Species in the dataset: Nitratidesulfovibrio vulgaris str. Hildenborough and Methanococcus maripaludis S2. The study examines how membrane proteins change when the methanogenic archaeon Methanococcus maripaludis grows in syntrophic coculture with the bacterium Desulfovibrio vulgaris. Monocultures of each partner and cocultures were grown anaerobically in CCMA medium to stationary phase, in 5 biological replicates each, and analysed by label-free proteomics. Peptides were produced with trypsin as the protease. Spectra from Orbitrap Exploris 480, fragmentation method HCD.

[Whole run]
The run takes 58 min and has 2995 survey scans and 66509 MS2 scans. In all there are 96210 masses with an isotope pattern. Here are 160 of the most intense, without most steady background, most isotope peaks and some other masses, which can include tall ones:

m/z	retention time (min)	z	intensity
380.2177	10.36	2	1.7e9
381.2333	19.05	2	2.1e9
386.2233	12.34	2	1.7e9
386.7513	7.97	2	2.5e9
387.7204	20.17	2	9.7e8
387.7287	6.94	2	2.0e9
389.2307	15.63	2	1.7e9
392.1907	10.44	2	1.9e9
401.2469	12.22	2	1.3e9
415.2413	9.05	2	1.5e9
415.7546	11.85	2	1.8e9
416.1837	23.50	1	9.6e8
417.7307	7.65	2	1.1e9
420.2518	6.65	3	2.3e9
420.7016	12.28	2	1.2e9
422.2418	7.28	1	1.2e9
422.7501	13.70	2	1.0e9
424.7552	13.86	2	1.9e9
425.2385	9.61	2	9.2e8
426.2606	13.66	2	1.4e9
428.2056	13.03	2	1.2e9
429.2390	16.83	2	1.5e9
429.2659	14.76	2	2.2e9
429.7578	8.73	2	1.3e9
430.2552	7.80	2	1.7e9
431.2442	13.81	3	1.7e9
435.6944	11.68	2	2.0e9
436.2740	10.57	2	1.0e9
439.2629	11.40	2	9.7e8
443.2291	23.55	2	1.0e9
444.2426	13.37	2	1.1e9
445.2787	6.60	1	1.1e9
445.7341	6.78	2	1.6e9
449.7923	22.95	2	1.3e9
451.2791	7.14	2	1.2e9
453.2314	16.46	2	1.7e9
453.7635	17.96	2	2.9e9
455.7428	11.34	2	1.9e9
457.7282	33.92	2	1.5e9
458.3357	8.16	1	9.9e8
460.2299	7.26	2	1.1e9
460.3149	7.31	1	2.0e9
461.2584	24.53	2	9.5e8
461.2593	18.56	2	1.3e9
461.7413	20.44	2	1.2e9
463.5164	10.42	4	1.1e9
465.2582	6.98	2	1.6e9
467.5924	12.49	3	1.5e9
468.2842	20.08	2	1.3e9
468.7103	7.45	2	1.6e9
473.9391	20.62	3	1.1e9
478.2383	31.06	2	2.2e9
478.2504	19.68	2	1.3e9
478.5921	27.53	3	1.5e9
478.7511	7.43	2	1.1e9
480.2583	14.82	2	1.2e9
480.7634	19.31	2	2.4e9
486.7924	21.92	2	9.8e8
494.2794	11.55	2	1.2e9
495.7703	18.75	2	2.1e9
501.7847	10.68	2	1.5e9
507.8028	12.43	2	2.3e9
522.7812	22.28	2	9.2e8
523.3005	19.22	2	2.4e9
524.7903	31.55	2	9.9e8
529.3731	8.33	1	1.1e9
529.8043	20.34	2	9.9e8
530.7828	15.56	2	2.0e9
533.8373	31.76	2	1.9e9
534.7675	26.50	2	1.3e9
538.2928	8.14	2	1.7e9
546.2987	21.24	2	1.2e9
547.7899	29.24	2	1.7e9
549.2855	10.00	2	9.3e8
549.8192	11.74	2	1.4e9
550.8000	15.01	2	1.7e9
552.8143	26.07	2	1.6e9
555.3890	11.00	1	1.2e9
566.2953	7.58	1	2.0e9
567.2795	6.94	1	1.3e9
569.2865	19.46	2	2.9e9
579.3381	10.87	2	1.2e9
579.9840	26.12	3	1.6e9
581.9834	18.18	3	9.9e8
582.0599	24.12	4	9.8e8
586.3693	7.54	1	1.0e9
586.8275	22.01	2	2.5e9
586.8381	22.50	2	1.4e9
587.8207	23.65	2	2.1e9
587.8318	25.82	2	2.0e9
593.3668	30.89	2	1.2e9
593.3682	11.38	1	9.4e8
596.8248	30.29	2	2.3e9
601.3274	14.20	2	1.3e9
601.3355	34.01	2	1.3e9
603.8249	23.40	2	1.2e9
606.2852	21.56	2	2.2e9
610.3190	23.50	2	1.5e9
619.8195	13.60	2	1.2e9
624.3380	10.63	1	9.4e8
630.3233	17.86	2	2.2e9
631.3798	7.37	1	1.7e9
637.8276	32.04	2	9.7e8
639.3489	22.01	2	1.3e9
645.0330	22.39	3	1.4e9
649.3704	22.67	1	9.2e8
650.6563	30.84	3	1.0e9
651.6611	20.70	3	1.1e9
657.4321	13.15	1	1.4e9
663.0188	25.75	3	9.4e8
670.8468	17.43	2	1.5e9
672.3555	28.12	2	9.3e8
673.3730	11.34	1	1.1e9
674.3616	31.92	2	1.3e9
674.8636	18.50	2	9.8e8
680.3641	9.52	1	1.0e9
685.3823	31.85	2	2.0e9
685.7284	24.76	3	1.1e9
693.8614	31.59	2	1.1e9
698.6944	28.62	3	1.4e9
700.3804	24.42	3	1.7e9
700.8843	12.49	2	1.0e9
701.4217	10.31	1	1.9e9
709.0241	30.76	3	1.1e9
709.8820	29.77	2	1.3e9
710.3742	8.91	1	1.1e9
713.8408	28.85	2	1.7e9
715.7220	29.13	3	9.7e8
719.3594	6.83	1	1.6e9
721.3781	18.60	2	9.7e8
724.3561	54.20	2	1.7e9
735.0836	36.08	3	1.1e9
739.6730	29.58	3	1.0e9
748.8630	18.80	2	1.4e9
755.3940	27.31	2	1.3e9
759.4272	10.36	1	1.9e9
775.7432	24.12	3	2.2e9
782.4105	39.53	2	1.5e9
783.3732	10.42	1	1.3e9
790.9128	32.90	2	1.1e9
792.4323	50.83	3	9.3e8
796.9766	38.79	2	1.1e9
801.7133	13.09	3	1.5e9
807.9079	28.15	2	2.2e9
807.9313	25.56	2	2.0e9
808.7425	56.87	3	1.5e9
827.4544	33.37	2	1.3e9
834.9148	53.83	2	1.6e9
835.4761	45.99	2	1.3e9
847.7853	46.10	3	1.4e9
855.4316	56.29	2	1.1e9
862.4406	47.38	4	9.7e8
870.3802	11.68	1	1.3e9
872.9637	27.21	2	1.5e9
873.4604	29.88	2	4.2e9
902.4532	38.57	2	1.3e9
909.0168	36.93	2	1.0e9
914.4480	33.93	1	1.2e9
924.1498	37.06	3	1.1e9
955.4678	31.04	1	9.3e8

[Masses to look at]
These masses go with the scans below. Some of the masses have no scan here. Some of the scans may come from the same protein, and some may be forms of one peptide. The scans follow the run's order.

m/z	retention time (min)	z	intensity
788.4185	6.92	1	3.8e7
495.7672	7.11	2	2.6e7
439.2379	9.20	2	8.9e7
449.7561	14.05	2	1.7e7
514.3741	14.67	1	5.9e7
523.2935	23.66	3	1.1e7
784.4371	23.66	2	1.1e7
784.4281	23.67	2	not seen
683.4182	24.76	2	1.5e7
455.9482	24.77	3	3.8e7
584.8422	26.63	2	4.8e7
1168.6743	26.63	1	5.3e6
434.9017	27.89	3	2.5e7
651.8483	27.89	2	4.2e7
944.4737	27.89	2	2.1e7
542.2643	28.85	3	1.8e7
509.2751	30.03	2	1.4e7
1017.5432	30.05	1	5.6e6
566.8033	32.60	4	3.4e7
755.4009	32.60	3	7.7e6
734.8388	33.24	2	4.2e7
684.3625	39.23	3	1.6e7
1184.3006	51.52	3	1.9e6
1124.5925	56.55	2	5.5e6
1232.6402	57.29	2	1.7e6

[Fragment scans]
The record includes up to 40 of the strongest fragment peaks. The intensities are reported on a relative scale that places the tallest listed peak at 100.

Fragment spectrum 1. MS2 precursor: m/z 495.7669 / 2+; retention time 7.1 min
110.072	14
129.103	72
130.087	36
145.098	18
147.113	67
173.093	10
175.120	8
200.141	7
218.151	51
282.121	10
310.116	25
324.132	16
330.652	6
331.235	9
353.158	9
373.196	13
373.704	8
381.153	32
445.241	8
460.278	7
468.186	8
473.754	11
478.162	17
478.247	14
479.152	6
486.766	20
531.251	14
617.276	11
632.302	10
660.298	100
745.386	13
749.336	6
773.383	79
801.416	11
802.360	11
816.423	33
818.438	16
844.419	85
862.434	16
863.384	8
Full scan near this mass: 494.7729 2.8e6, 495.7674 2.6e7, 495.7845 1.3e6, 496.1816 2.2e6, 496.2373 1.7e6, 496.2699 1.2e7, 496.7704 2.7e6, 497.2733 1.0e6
What each peak is: 147.11 y1 | 218.15 y2 | 331.24 y3 | 460.28 y4 | 818.44 y7 | 445.24 y8²⁺ | 173.09 b2 | 531.25 b5 | 660.30 b6 | 330.65 b6²⁺ | 773.38 b7 | 844.42 b8 | 129.10 y1-H2O | 130.09 y1-NH3 | 200.14 y2-H2O | 801.42 y7-NH3 | 145.10 a2 | 632.30 a6 | 745.39 a7 | 816.42 a8 | 486.77 p-H2O²⁺
Putative peptide: TASRDEIAK
Probability: 0.99
From: DnaJ protein, putative (DVU_1876, Q72AW4, Nitratidesulfovibrio vulgaris)

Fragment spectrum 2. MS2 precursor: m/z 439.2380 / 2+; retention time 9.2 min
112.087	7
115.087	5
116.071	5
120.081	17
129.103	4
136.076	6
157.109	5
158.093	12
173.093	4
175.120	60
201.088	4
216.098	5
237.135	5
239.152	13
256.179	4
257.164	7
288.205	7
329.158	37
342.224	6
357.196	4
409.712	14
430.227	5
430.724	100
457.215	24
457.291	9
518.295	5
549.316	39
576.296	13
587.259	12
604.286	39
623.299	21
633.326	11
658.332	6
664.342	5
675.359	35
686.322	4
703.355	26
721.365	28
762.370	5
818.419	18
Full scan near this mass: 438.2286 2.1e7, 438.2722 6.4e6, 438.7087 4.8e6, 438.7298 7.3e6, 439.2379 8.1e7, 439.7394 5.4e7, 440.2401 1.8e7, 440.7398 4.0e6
What each peak is: 175.12 y1 | 549.32 y4 | 664.34 y5 | 721.37 y6 | 329.16 b3 | 457.22 b4 | 604.29 b5 | 703.36 b6 | 157.11 y1-H2O | 158.09 y1-NH3 | 256.18 y2-H2O | 257.16 y2-NH3 | 587.26 b5-NH3 | 686.32 b6-NH3 | 675.36 a6 | 430.23 p-H2O²⁺ | 430.72 p-NH3²⁺ | 112.09 R-NH3 immonium | 120.08 F immonium
Putative peptide: RGDQFVR
Probability: 0.99
From: DnaJ protein, putative (DVU_1876, Q72AW4, Nitratidesulfovibrio vulgaris)

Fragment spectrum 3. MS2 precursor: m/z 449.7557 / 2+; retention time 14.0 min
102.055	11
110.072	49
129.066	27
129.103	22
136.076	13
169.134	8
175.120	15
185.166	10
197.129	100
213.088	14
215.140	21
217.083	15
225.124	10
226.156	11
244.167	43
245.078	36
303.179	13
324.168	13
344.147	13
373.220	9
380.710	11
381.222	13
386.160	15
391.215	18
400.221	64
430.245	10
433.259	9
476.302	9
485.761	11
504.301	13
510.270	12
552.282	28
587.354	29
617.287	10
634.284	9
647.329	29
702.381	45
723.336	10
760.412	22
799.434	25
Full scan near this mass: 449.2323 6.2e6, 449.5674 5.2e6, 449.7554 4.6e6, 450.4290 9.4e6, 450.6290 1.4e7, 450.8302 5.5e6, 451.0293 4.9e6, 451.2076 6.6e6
What each peak is: 175.12 y1 | 373.22 y3 | 587.35 y5 | 702.38 y6 | 799.43 y7 | 400.22 y7²⁺ | 197.13 b2 | 391.22 y7-H2O²⁺ | 169.13 a2
Putative peptide: VPDTLTPR
Probability: 0.99
From: DnaJ protein, putative (DVU_1876, Q72AW4, Nitratidesulfovibrio vulgaris)

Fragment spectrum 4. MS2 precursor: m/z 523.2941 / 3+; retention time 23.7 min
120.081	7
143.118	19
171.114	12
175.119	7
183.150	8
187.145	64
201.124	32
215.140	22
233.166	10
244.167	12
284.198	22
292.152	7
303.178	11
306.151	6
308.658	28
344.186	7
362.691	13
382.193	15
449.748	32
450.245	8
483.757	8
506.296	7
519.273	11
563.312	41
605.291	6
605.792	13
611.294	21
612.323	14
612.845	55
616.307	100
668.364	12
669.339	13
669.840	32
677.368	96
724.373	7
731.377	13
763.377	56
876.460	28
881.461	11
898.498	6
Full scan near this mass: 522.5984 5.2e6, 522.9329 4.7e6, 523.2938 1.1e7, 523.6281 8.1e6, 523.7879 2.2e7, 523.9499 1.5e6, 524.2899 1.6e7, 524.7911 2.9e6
What each peak is: 175.12 y1 | 303.18 y3 | 898.50 y9 | 449.75 y9²⁺ | 506.30 y10²⁺ | 563.31 y11²⁺ | 612.85 y12²⁺ | 677.37 y13²⁺ | 215.14 b2 | 344.19 b3 | 881.46 y9-NH3 | 668.36 y13-H2O²⁺ | 187.15 a2
Putative peptide: TLEVNIPAGVRDGAR
Probability: 0.99
From: DnaJ protein, putative (DVU_1876, Q72AW4, Nitratidesulfovibrio vulgaris)

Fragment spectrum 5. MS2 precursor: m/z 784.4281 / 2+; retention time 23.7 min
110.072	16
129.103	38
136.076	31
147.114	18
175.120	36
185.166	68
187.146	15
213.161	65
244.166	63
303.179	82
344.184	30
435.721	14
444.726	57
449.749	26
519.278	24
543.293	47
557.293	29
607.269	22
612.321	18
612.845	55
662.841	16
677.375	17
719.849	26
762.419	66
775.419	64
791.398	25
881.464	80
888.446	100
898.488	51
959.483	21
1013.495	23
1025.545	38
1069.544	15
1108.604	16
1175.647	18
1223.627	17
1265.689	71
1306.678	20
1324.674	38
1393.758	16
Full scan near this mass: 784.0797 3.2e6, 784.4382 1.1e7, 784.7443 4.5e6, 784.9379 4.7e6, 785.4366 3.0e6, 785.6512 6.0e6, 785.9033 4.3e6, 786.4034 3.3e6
Same neutral mass as scan 4, at another charge and at about the same time. Shared peaks include scan 4's b3, y1, y3, y9, y9²⁺, y12²⁺ and y13²⁺.
What each peak is: 175.12 y1 | 303.18 y3 | 898.49 y9 | 449.75 y9²⁺ | 612.85 y12²⁺ | 677.38 y13²⁺ | 344.18 b3 | 557.29 b5 | 1265.69 b12 | 1393.76 b14 | 881.46 y9-NH3 | 187.15 a2
Putative peptide: TLEVNIPAGVRDGAR
Probability: 0.90
From: DnaJ protein, putative (DVU_1876, Q72AW4, Nitratidesulfovibrio vulgaris)

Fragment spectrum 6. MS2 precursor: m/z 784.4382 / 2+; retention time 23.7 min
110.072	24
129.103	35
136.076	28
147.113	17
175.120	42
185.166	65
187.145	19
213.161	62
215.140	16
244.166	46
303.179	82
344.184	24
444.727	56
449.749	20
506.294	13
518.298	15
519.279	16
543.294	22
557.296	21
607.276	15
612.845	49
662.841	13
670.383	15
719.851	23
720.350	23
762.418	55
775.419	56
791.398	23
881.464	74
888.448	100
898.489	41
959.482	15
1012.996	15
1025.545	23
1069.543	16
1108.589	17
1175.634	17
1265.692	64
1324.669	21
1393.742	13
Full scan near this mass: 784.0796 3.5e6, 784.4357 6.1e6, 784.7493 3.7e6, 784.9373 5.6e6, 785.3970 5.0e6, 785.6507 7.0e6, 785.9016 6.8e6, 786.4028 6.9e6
Same neutral mass as scan 4, at another charge and at about the same time. Shared peaks include scan 4's b2, b3, y1, y3, y9, y9²⁺, y10²⁺ and y12²⁺.
What each peak is: 175.12 y1 | 303.18 y3 | 898.49 y9 | 449.75 y9²⁺ | 506.29 y10²⁺ | 612.85 y12²⁺ | 215.14 b2 | 344.18 b3 | 557.30 b5 | 670.38 b6 | 1265.69 b12 | 1393.74 b14 | 881.46 y9-NH3 | 1108.59 y11-NH3 | 187.15 a2
Putative peptide: TLEVNIPAGVRDGAR
Probability: 0.90
From: DnaJ protein, putative (DVU_1876, Q72AW4, Nitratidesulfovibrio vulgaris)

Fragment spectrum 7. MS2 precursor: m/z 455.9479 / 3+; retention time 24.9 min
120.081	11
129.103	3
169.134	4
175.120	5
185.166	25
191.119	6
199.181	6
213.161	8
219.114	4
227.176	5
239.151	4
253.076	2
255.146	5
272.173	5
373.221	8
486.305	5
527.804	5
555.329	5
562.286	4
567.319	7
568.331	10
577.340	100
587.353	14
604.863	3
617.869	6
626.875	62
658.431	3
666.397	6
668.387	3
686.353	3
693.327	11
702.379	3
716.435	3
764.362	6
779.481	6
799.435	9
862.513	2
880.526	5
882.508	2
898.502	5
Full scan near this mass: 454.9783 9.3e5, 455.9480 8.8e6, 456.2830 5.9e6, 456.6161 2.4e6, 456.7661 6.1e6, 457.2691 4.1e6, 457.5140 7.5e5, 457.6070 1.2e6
Against scan 3, this peptide measures about 467.33 Da heavier. Recurring here: that scan's y1, y3, y5, y6 and y7.
What each peak is: 175.12 y1 | 272.17 y2 | 373.22 y3 | 486.31 y4 | 587.35 y5 | 702.38 y6 | 799.44 y7 | 898.50 y8 | 527.80 y9²⁺ | 577.34 y10²⁺ | 626.88 y11²⁺ | 213.16 b2 | 779.48 b7 | 880.53 b8 | 255.15 y2-NH3 | 568.33 y10-H2O²⁺ | 617.87 y11-H2O²⁺ | 862.51 b8-H2O | 185.17 a2
Putative peptide: IVVRVPDTLTPR
Probability: 0.99
From: DnaJ protein, putative (DVU_1876, Q72AW4, Nitratidesulfovibrio vulgaris)

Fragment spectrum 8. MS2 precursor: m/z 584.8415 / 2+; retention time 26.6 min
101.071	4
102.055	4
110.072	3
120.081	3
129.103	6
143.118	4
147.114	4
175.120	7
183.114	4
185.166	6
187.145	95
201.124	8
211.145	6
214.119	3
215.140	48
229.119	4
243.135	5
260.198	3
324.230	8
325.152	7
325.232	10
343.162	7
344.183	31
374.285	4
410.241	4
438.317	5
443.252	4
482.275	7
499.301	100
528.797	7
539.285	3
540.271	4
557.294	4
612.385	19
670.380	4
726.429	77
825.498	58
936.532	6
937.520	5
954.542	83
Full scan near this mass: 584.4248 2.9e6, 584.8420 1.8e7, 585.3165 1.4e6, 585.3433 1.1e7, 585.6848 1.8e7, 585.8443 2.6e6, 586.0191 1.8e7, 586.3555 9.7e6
Compared with scan 5, this peptide measures about 399.17 Da lighter. Shared peaks include scan 5's b3, b5 and y1.
What each peak is: 175.12 y1 | 499.30 y5 | 612.39 y6 | 726.43 y7 | 825.50 y8 | 954.54 y9 | 215.14 b2 | 344.18 b3 | 443.25 b4 | 557.29 b5 | 670.38 b6 | 482.28 y5-NH3 | 936.53 y9-H2O | 937.52 y9-NH3 | 539.29 b5-H2O | 540.27 b5-NH3 | 187.15 a2 | 201.12 internal EV-CO | 211.15 internal IP | 214.12 internal VN | 229.12 internal EV | 243.14 internal LE | 325.15 internal EVN-H2O | 343.16 internal EVN | 102.06 E immonium
Putative peptide: TLEVNIPAGVR
Probability: 0.99
From: DnaJ protein, putative (DVU_1876, Q72AW4, Nitratidesulfovibrio vulgaris)

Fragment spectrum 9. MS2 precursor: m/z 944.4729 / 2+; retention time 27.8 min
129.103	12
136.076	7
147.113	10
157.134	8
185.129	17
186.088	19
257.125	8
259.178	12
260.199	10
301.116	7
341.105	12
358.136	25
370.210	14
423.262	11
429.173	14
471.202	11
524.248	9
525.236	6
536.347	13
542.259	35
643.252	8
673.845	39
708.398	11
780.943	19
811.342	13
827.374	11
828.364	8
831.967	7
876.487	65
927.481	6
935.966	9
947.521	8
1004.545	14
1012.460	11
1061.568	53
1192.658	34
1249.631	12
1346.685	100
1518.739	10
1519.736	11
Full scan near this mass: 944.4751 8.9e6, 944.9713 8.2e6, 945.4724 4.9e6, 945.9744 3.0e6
What each peak is: 147.11 y1 | 260.20 y2 | 423.26 y3 | 536.35 y4 | 708.40 y6 | 876.49 y8 | 947.52 y9 | 1004.55 y10 | 1061.57 y11 | 1249.63 y13 | 1346.69 y14 | 673.85 y14²⁺ | 1518.74 y16 | 185.13 b2 | 370.21 b4 | 542.26 b6 | 827.37 b9 | 1012.46 b12 | 129.10 y1-H2O | 524.25 b6-H2O | 525.24 b6-NH3 | 157.13 a2 | 935.97 p-NH3²⁺ | 186.09 internal GQ | 257.13 internal AGQ | 301.12 internal QGD | 358.14 internal GQGD | 471.20 internal PGMGGA | 136.08 Y immonium | 1519.74 y16 isotope
Putative peptide: LAGQGDPGMGGAPAGDLYLK
Probability: 0.99
From: DnaJ protein, putative (DVU_1876, Q72AW4, Nitratidesulfovibrio vulgaris)

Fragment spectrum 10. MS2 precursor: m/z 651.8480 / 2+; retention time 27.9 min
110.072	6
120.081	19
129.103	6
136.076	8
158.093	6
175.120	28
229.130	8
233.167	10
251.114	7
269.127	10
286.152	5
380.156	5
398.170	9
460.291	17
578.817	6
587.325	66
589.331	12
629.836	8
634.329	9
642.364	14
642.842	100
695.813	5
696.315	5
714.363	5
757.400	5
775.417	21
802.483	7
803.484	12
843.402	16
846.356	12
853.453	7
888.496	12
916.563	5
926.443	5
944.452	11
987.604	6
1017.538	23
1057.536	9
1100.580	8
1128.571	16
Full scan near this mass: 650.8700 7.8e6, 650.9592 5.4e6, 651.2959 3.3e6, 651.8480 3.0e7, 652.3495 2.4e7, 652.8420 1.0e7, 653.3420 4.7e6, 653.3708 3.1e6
What each peak is: 175.12 y1 | 460.29 y4 | 589.33 y5 | 775.42 y6 | 888.50 y7 | 1017.54 y8 | 587.33 y9²⁺ | 286.15 b2 | 714.36 b5 | 843.40 b6 | 944.45 b7 | 1057.54 b8 | 1128.57 b9 | 158.09 y1-NH3 | 229.13 y2-NH3 | 757.40 y6-H2O | 578.82 y9-NH3²⁺ | 269.13 b2-NH3 | 398.17 b3-NH3 | 926.44 b7-H2O | 1100.58 a9 | 642.84 p-H2O²⁺
Putative peptide: ERELWETLAR
Probability: 0.99
From: DnaJ protein, putative (DVU_1876, Q72AW4, Nitratidesulfovibrio vulgaris)

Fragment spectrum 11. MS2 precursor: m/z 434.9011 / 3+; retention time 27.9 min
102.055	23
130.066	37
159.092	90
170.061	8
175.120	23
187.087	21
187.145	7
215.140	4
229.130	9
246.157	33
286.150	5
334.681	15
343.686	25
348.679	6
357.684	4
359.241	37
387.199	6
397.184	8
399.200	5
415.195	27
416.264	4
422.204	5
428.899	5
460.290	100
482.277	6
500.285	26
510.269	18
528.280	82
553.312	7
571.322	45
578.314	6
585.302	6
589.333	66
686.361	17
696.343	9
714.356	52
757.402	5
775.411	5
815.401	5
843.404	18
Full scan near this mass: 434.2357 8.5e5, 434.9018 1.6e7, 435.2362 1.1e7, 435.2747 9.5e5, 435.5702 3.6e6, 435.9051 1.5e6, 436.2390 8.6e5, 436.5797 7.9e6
The same neutral mass as scan 10, at another charge and at about the same time. The peaks in common include scan 10's b2, b5, b6, y1, y4, y5 and y6.
What each peak is: 175.12 y1 | 246.16 y2 | 359.24 y3 | 460.29 y4 | 589.33 y5 | 775.41 y6 | 286.15 b2 | 415.20 b3 | 528.28 b4 | 714.36 b5 | 357.68 b5²⁺ | 843.40 b6 | 422.20 b6²⁺ | 229.13 y2-NH3 | 571.32 y5-H2O | 757.40 y6-H2O | 578.31 y9-H2O²⁺ | 397.18 b3-H2O | 510.27 b4-H2O | 696.34 b5-H2O | 348.68 b5-H2O²⁺ | 102.06 a1 | 387.20 a3 | 500.29 a4 | 686.36 a5 | 428.90 p-H2O³⁺ | 187.15 internal TL-CO | 215.14 internal TL | 159.09 W immonium
Putative peptide: ERELWETLAR
Probability: 0.99
From: DnaJ protein, putative (DVU_1876, Q72AW4, Nitratidesulfovibrio vulgaris)

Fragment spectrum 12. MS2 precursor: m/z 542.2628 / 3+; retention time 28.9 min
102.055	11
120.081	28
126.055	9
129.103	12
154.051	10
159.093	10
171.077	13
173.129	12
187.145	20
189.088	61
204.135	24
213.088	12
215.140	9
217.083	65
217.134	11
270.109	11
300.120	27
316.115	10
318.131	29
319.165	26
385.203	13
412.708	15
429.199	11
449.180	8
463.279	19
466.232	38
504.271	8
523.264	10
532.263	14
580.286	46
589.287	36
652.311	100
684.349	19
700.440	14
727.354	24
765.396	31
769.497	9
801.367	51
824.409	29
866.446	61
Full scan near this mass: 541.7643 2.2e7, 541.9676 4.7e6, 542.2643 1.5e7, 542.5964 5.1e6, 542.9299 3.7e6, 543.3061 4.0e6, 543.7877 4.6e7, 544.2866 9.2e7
What each peak is: 523.26 y5 | 580.29 y6 | 727.35 y7 | 824.41 y8 | 412.71 y8²⁺ | 532.26 b6 | 589.29 b7 | 801.37 b9 | 504.27 a6 | 270.11 internal GPD | 120.08 F immonium
Putative peptide: RGGGGFGPDPFGGFSGR
Probability: 0.90
From: DnaJ protein, putative (DVU_1876, Q72AW4, Nitratidesulfovibrio vulgaris)
Probable co-eluting peptide: SETIWFDGK [z=2] - 204.14 y2 | 217.08 b2 | 318.13 b3 | 466.23 y4 | 652.31 y5 | 765.40 y6 | 866.45 y7

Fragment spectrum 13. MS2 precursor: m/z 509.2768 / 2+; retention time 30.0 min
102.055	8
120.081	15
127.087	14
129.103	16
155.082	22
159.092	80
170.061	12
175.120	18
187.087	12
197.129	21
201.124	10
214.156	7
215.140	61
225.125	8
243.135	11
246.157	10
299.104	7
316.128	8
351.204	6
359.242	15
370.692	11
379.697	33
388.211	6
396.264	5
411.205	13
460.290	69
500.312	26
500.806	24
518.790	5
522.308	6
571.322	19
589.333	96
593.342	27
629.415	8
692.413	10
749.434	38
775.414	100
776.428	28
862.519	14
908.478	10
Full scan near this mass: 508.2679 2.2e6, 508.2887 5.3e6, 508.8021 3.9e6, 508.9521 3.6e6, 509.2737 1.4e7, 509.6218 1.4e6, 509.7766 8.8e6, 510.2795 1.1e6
Compared with scan 10, this peptide measures about 285.14 Da lighter. The peaks in common include that scan's y1, y4, y5 and y6.
What each peak is: 175.12 y1 | 246.16 y2 | 359.24 y3 | 460.29 y4 | 589.33 y5 | 775.41 y6 | 388.21 y6²⁺ | 243.14 b2 | 571.32 y5-H2O | 379.70 y6-NH3²⁺ | 225.13 b2-H2O | 411.21 b3-H2O | 102.06 a1 | 215.14 a2 | 316.13 internal WE | 159.09 W immonium
Putative peptide: ELWETLAR
Probability: 0.99
From: DnaJ protein, putative (DVU_1876, Q72AW4, Nitratidesulfovibrio vulgaris)
Probable co-eluting peptide: GPLGVAAYLR [z=2] - 155.08 b2 | 522.31 y4 | 593.34 y5 | 692.41 y6 | 749.43 y7 | 862.52 y8

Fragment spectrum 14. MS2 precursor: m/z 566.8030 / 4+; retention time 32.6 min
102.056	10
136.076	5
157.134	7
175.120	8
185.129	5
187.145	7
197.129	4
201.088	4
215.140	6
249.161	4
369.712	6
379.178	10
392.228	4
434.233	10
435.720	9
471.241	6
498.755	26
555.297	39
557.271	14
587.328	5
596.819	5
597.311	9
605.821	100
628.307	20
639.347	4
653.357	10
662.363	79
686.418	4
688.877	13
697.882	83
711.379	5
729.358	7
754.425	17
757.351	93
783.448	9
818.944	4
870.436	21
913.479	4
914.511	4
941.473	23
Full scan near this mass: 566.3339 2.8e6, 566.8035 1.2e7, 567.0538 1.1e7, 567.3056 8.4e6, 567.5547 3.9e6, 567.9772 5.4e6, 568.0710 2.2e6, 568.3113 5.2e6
What each peak is: 175.12 y1 | 639.35 y6 | 369.71 y7²⁺ | 434.23 y8²⁺ | 498.76 y9²⁺ | 555.30 y10²⁺ | 605.82 y11²⁺ | 662.36 y12²⁺ | 697.88 y13²⁺ | 754.43 y14²⁺ | 818.94 y15²⁺ | 557.27 b5 | 628.31 b6 | 757.35 b7 | 379.18 b7²⁺ | 870.44 b8 | 435.72 b8²⁺ | 941.47 b9 | 471.24 b9²⁺ | 596.82 y11-H2O²⁺ | 597.31 y11-NH3²⁺ | 653.36 y12-H2O²⁺ | 688.88 y13-H2O²⁺ | 729.36 a7 | 913.48 a9 | 157.13 internal IA-CO | 185.13 internal IA | 187.15 internal LT-CO | 197.13 internal LT-H2O | 201.09 internal EA | 215.14 internal LT | 102.06 E immonium
Putative peptide: GRDVEAEIALTLEEVHGGGRR
Probability: 0.99
From: DnaJ protein, putative (DVU_1876, Q72AW4, Nitratidesulfovibrio vulgaris)

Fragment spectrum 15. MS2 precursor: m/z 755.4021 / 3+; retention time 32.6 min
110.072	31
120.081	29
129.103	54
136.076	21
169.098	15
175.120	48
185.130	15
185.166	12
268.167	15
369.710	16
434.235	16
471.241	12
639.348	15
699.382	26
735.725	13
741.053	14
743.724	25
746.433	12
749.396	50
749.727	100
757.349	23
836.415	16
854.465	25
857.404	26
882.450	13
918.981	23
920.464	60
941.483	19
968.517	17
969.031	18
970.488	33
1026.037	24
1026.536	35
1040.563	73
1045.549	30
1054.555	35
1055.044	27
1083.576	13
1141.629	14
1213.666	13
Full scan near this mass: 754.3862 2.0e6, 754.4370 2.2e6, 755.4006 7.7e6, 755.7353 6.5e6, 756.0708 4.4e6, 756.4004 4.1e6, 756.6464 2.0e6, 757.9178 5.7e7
The same neutral mass as scan 14, at another charge and at about the same time. Recurring here: scan 14's b7, b9, b9²⁺, y1, y6, y7²⁺ and y8²⁺.
What each peak is: 175.12 y1 | 639.35 y6 | 369.71 y7²⁺ | 434.24 y8²⁺ | 854.47 y16²⁺ | 918.98 y17²⁺ | 968.52 y18²⁺ | 1026.04 y19²⁺ | 757.35 b7 | 941.48 b9 | 471.24 b9²⁺ | 1054.56 b10 | 1045.55 b20²⁺ | 749.40 p-H2O³⁺ | 749.73 p-NH3³⁺ | 185.13 internal IA | 110.07 H immonium | 1026.54 y19²⁺ isotope
Putative peptide: GRDVEAEIALTLEEVHGGGRR
Probability: 0.99
From: DnaJ protein, putative (DVU_1876, Q72AW4, Nitratidesulfovibrio vulgaris)

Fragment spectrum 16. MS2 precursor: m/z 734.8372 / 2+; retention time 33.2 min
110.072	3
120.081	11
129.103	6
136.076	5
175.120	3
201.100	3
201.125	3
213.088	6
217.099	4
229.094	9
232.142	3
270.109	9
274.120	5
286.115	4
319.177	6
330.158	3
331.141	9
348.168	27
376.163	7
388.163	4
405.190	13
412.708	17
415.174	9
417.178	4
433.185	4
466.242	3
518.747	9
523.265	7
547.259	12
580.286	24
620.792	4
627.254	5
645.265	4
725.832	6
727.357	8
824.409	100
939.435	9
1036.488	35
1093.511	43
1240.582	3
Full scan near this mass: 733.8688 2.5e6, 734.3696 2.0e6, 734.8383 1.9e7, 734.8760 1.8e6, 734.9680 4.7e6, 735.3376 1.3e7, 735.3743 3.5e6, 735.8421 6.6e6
Relative to scan 12, this peptide measures about 156.11 Da lighter. The peaks in common include that scan's y5, y6, y7, y8 and y8²⁺. Shifted by that mass: that scan's b6 to 376.16 (b5 here), b7 to 433.19 (b6 here), b9 to 645.27 (b8 here).
What each peak is: 175.12 y1 | 232.14 y2 | 319.18 y3 | 466.24 y4 | 523.27 y5 | 580.29 y6 | 727.36 y7 | 824.41 y8 | 412.71 y8²⁺ | 939.44 y9 | 1036.49 y10 | 518.75 y10²⁺ | 1093.51 y11 | 547.26 y11²⁺ | 1240.58 y12 | 620.79 y12²⁺ | 229.09 b4 | 376.16 b5 | 433.19 b6 | 645.27 b8 | 415.17 b6-H2O | 627.25 b8-H2O | 201.10 a4 | 348.17 a5 | 405.19 a6 | 725.83 p-H2O²⁺ | 213.09 internal PD | 270.11 internal GPD | 417.18 internal FGPD | 120.08 F immonium
Putative peptide: GGGGFGPDPFGGFSGR
Probability: 0.99
From: DnaJ protein, putative (DVU_1876, Q72AW4, Nitratidesulfovibrio vulgaris)

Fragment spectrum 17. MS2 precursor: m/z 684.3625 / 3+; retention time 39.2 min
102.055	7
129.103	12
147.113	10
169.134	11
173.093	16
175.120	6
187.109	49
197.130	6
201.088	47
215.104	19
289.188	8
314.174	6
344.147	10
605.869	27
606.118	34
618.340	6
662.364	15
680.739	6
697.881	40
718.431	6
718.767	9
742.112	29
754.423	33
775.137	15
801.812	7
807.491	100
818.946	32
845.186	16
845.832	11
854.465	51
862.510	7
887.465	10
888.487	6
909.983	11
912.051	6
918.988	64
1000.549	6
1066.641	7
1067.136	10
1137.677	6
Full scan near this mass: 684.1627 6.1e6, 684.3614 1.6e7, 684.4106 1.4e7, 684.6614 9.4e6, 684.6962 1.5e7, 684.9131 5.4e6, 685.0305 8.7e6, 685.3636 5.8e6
Against scan 14, the neutral mass is about 213.12 Da lighter. Recurring here: that scan's y1, y12²⁺, y13²⁺, y14²⁺ and y15²⁺. Shifted by that mass: that scan's b5 to 344.15 (b3 here).
What each peak is: 175.12 y1 | 662.36 y12²⁺ | 697.88 y13²⁺ | 754.42 y14²⁺ | 818.95 y15²⁺ | 854.47 y16²⁺ | 918.99 y17²⁺ | 215.10 b2 | 344.15 b3 | 909.98 y17-H2O²⁺ | 187.11 a2 | 173.09 internal EA-CO | 201.09 internal EA | 314.17 internal AEI | 102.06 E immonium
Putative peptide: DVEAEIALTLEEVHGGGRR
Probability: 0.90
From: DnaJ protein, putative (DVU_1876, Q72AW4, Nitratidesulfovibrio vulgaris)

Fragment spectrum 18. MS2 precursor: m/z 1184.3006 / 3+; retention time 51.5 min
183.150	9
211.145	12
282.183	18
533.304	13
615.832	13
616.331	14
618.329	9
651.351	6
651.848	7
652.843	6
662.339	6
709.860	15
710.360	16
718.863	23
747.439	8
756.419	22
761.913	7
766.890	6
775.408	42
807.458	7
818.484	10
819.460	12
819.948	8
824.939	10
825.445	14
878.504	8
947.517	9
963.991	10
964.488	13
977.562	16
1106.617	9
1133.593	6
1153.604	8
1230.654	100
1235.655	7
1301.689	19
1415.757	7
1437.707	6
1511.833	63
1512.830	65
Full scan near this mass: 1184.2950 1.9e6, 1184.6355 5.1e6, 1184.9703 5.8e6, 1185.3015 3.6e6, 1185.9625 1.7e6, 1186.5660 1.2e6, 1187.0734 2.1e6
What each peak is: 533.30 y5 | 747.44 y7 | 818.48 y8 | 947.52 y9 | 1133.59 y10 | 1230.65 y11 | 615.83 y11²⁺ | 1301.69 y12 | 651.35 y12²⁺ | 1511.83 y14 | 756.42 y14²⁺ | 807.46 b7 | 878.50 b8 | 977.56 b9 | 1106.62 b10 | 1235.66 b11 | 618.33 b11²⁺ | 718.86 b13²⁺ | 775.41 b14²⁺ | 824.94 b15²⁺ | 963.99 b17²⁺ | 652.84 b12-H2O²⁺ | 709.86 b13-H2O²⁺ | 710.36 b13-NH3²⁺ | 766.89 b14-NH3²⁺ | 183.15 internal PL-CO | 211.15 internal PL | 282.18 internal PLA | 616.33 y11²⁺ isotope | 651.85 y12²⁺ isotope | 825.45 b15²⁺ isotope | 964.49 b17²⁺ isotope | 1512.83 y14 isotope
Putative peptide: LAQHPLFAVEESNLVYDLPLAPWEATLGTTVR
Probability: 0.99
From: DnaJ protein, putative (DVU_1876, Q72AW4, Nitratidesulfovibrio vulgaris)

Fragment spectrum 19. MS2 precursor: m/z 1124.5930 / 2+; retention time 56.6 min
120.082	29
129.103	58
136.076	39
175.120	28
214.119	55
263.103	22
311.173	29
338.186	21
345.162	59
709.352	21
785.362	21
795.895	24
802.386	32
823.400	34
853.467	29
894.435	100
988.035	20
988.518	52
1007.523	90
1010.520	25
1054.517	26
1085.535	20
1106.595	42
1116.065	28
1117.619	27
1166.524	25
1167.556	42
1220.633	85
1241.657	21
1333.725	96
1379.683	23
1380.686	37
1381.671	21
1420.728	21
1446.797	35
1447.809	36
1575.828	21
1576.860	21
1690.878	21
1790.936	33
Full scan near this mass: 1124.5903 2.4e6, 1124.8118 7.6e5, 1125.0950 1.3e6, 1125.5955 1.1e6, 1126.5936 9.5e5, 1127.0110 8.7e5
What each peak is: 338.19 y2 | 709.35 y5 | 823.40 y6 | 894.44 y7 | 1007.52 y8 | 1106.60 y9 | 1220.63 y10 | 1333.73 y11 | 1446.80 y12 | 1575.83 y13 | 1790.94 y15 | 214.12 b2 | 345.16 b3 | 802.39 b7 | 1241.66 b11 | 785.36 b7-NH3 | 1010.52 b9-H2O | 1116.07 p-NH3²⁺ | 136.08 Y immonium | 1447.81 y12 isotope
Putative peptide: VNMLTNEILNVIANELERY
Probability: 0.99
From: Transcription factor CBF/NF-Y/archaeal histone:Histone-fold/TFIID-TAF/NF-Y domain (MMP1015, Q6LYH6, Methanococcus maripaludis)

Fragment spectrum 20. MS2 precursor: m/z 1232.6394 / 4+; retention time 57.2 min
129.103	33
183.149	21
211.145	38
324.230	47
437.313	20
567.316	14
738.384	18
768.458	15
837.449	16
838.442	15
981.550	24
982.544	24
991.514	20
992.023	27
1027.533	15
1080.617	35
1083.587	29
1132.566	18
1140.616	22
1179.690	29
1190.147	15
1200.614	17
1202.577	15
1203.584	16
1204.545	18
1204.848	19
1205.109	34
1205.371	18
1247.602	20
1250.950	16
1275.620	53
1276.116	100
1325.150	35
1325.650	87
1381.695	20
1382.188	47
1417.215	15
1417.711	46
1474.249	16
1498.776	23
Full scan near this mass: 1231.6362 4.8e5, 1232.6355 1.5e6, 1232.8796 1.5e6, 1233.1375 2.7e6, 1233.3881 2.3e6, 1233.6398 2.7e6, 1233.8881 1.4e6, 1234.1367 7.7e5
What each peak is: -
Putative peptide: unassigned

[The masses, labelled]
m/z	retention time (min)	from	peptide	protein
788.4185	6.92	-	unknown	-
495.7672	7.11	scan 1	TASRDEIAK	DnaJ protein, putative (Q72AW4)
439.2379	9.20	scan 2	RGDQFVR	DnaJ protein, putative (Q72AW4)
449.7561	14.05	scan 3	VPDTLTPR	DnaJ protein, putative (Q72AW4)
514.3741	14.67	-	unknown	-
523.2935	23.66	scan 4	TLEVNIPAGVRDGAR	DnaJ protein, putative (Q72AW4)
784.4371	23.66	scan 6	TLEVNIPAGVRDGAR	DnaJ protein, putative (Q72AW4)
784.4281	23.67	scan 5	TLEVNIPAGVRDGAR	DnaJ protein, putative (Q72AW4)
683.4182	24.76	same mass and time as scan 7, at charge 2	IVVRVPDTLTPR	DnaJ protein, putative (Q72AW4)
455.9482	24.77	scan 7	IVVRVPDTLTPR	DnaJ protein, putative (Q72AW4)
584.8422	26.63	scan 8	TLEVNIPAGVR	DnaJ protein, putative (Q72AW4)
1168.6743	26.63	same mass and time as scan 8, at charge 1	TLEVNIPAGVR	DnaJ protein, putative (Q72AW4)
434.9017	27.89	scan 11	ERELWETLAR	DnaJ protein, putative (Q72AW4)
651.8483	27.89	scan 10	ERELWETLAR	DnaJ protein, putative (Q72AW4)
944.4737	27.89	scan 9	LAGQGDPGMGGAPAGDLYLK	DnaJ protein, putative (Q72AW4)
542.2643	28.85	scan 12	RGGGGFGPDPFGGFSGR	DnaJ protein, putative (Q72AW4)
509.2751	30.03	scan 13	ELWETLAR	DnaJ protein, putative (Q72AW4)
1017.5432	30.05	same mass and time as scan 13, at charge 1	ELWETLAR	DnaJ protein, putative (Q72AW4)
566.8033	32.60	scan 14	GRDVEAEIALTLEEVHGGGRR	DnaJ protein, putative (Q72AW4)
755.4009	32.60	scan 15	GRDVEAEIALTLEEVHGGGRR	DnaJ protein, putative (Q72AW4)
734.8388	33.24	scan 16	GGGGFGPDPFGGFSGR	DnaJ protein, putative (Q72AW4)
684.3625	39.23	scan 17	DVEAEIALTLEEVHGGGRR	DnaJ protein, putative (Q72AW4)
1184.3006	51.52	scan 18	LAQHPLFAVEESNLVYDLPLAPWEATLGTTVR	DnaJ protein, putative (Q72AW4)
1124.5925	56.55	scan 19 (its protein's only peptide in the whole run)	VNMLTNEILNVIANELERY	Transcription factor CBF/NF-Y/archaeal histone:Histone-fold/TFIID-TAF/NF-Y domain (Q6LYH6) (rests on one peptide)
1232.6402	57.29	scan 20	unknown	-

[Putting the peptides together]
- Scans 1, 2, 3, 4, 5, 6, 7, 8, 9, 10, 11, 12, 13, 14, 15, 16, 17 and 18: 14 peptides of DnaJ protein, putative (DVU_1876, Q72AW4, Nitratidesulfovibrio vulgaris). These scans cover residues 17-25, 121-137, 141-161, 173-187, 190-209, 212-243 and 278-306 of its 316 residues.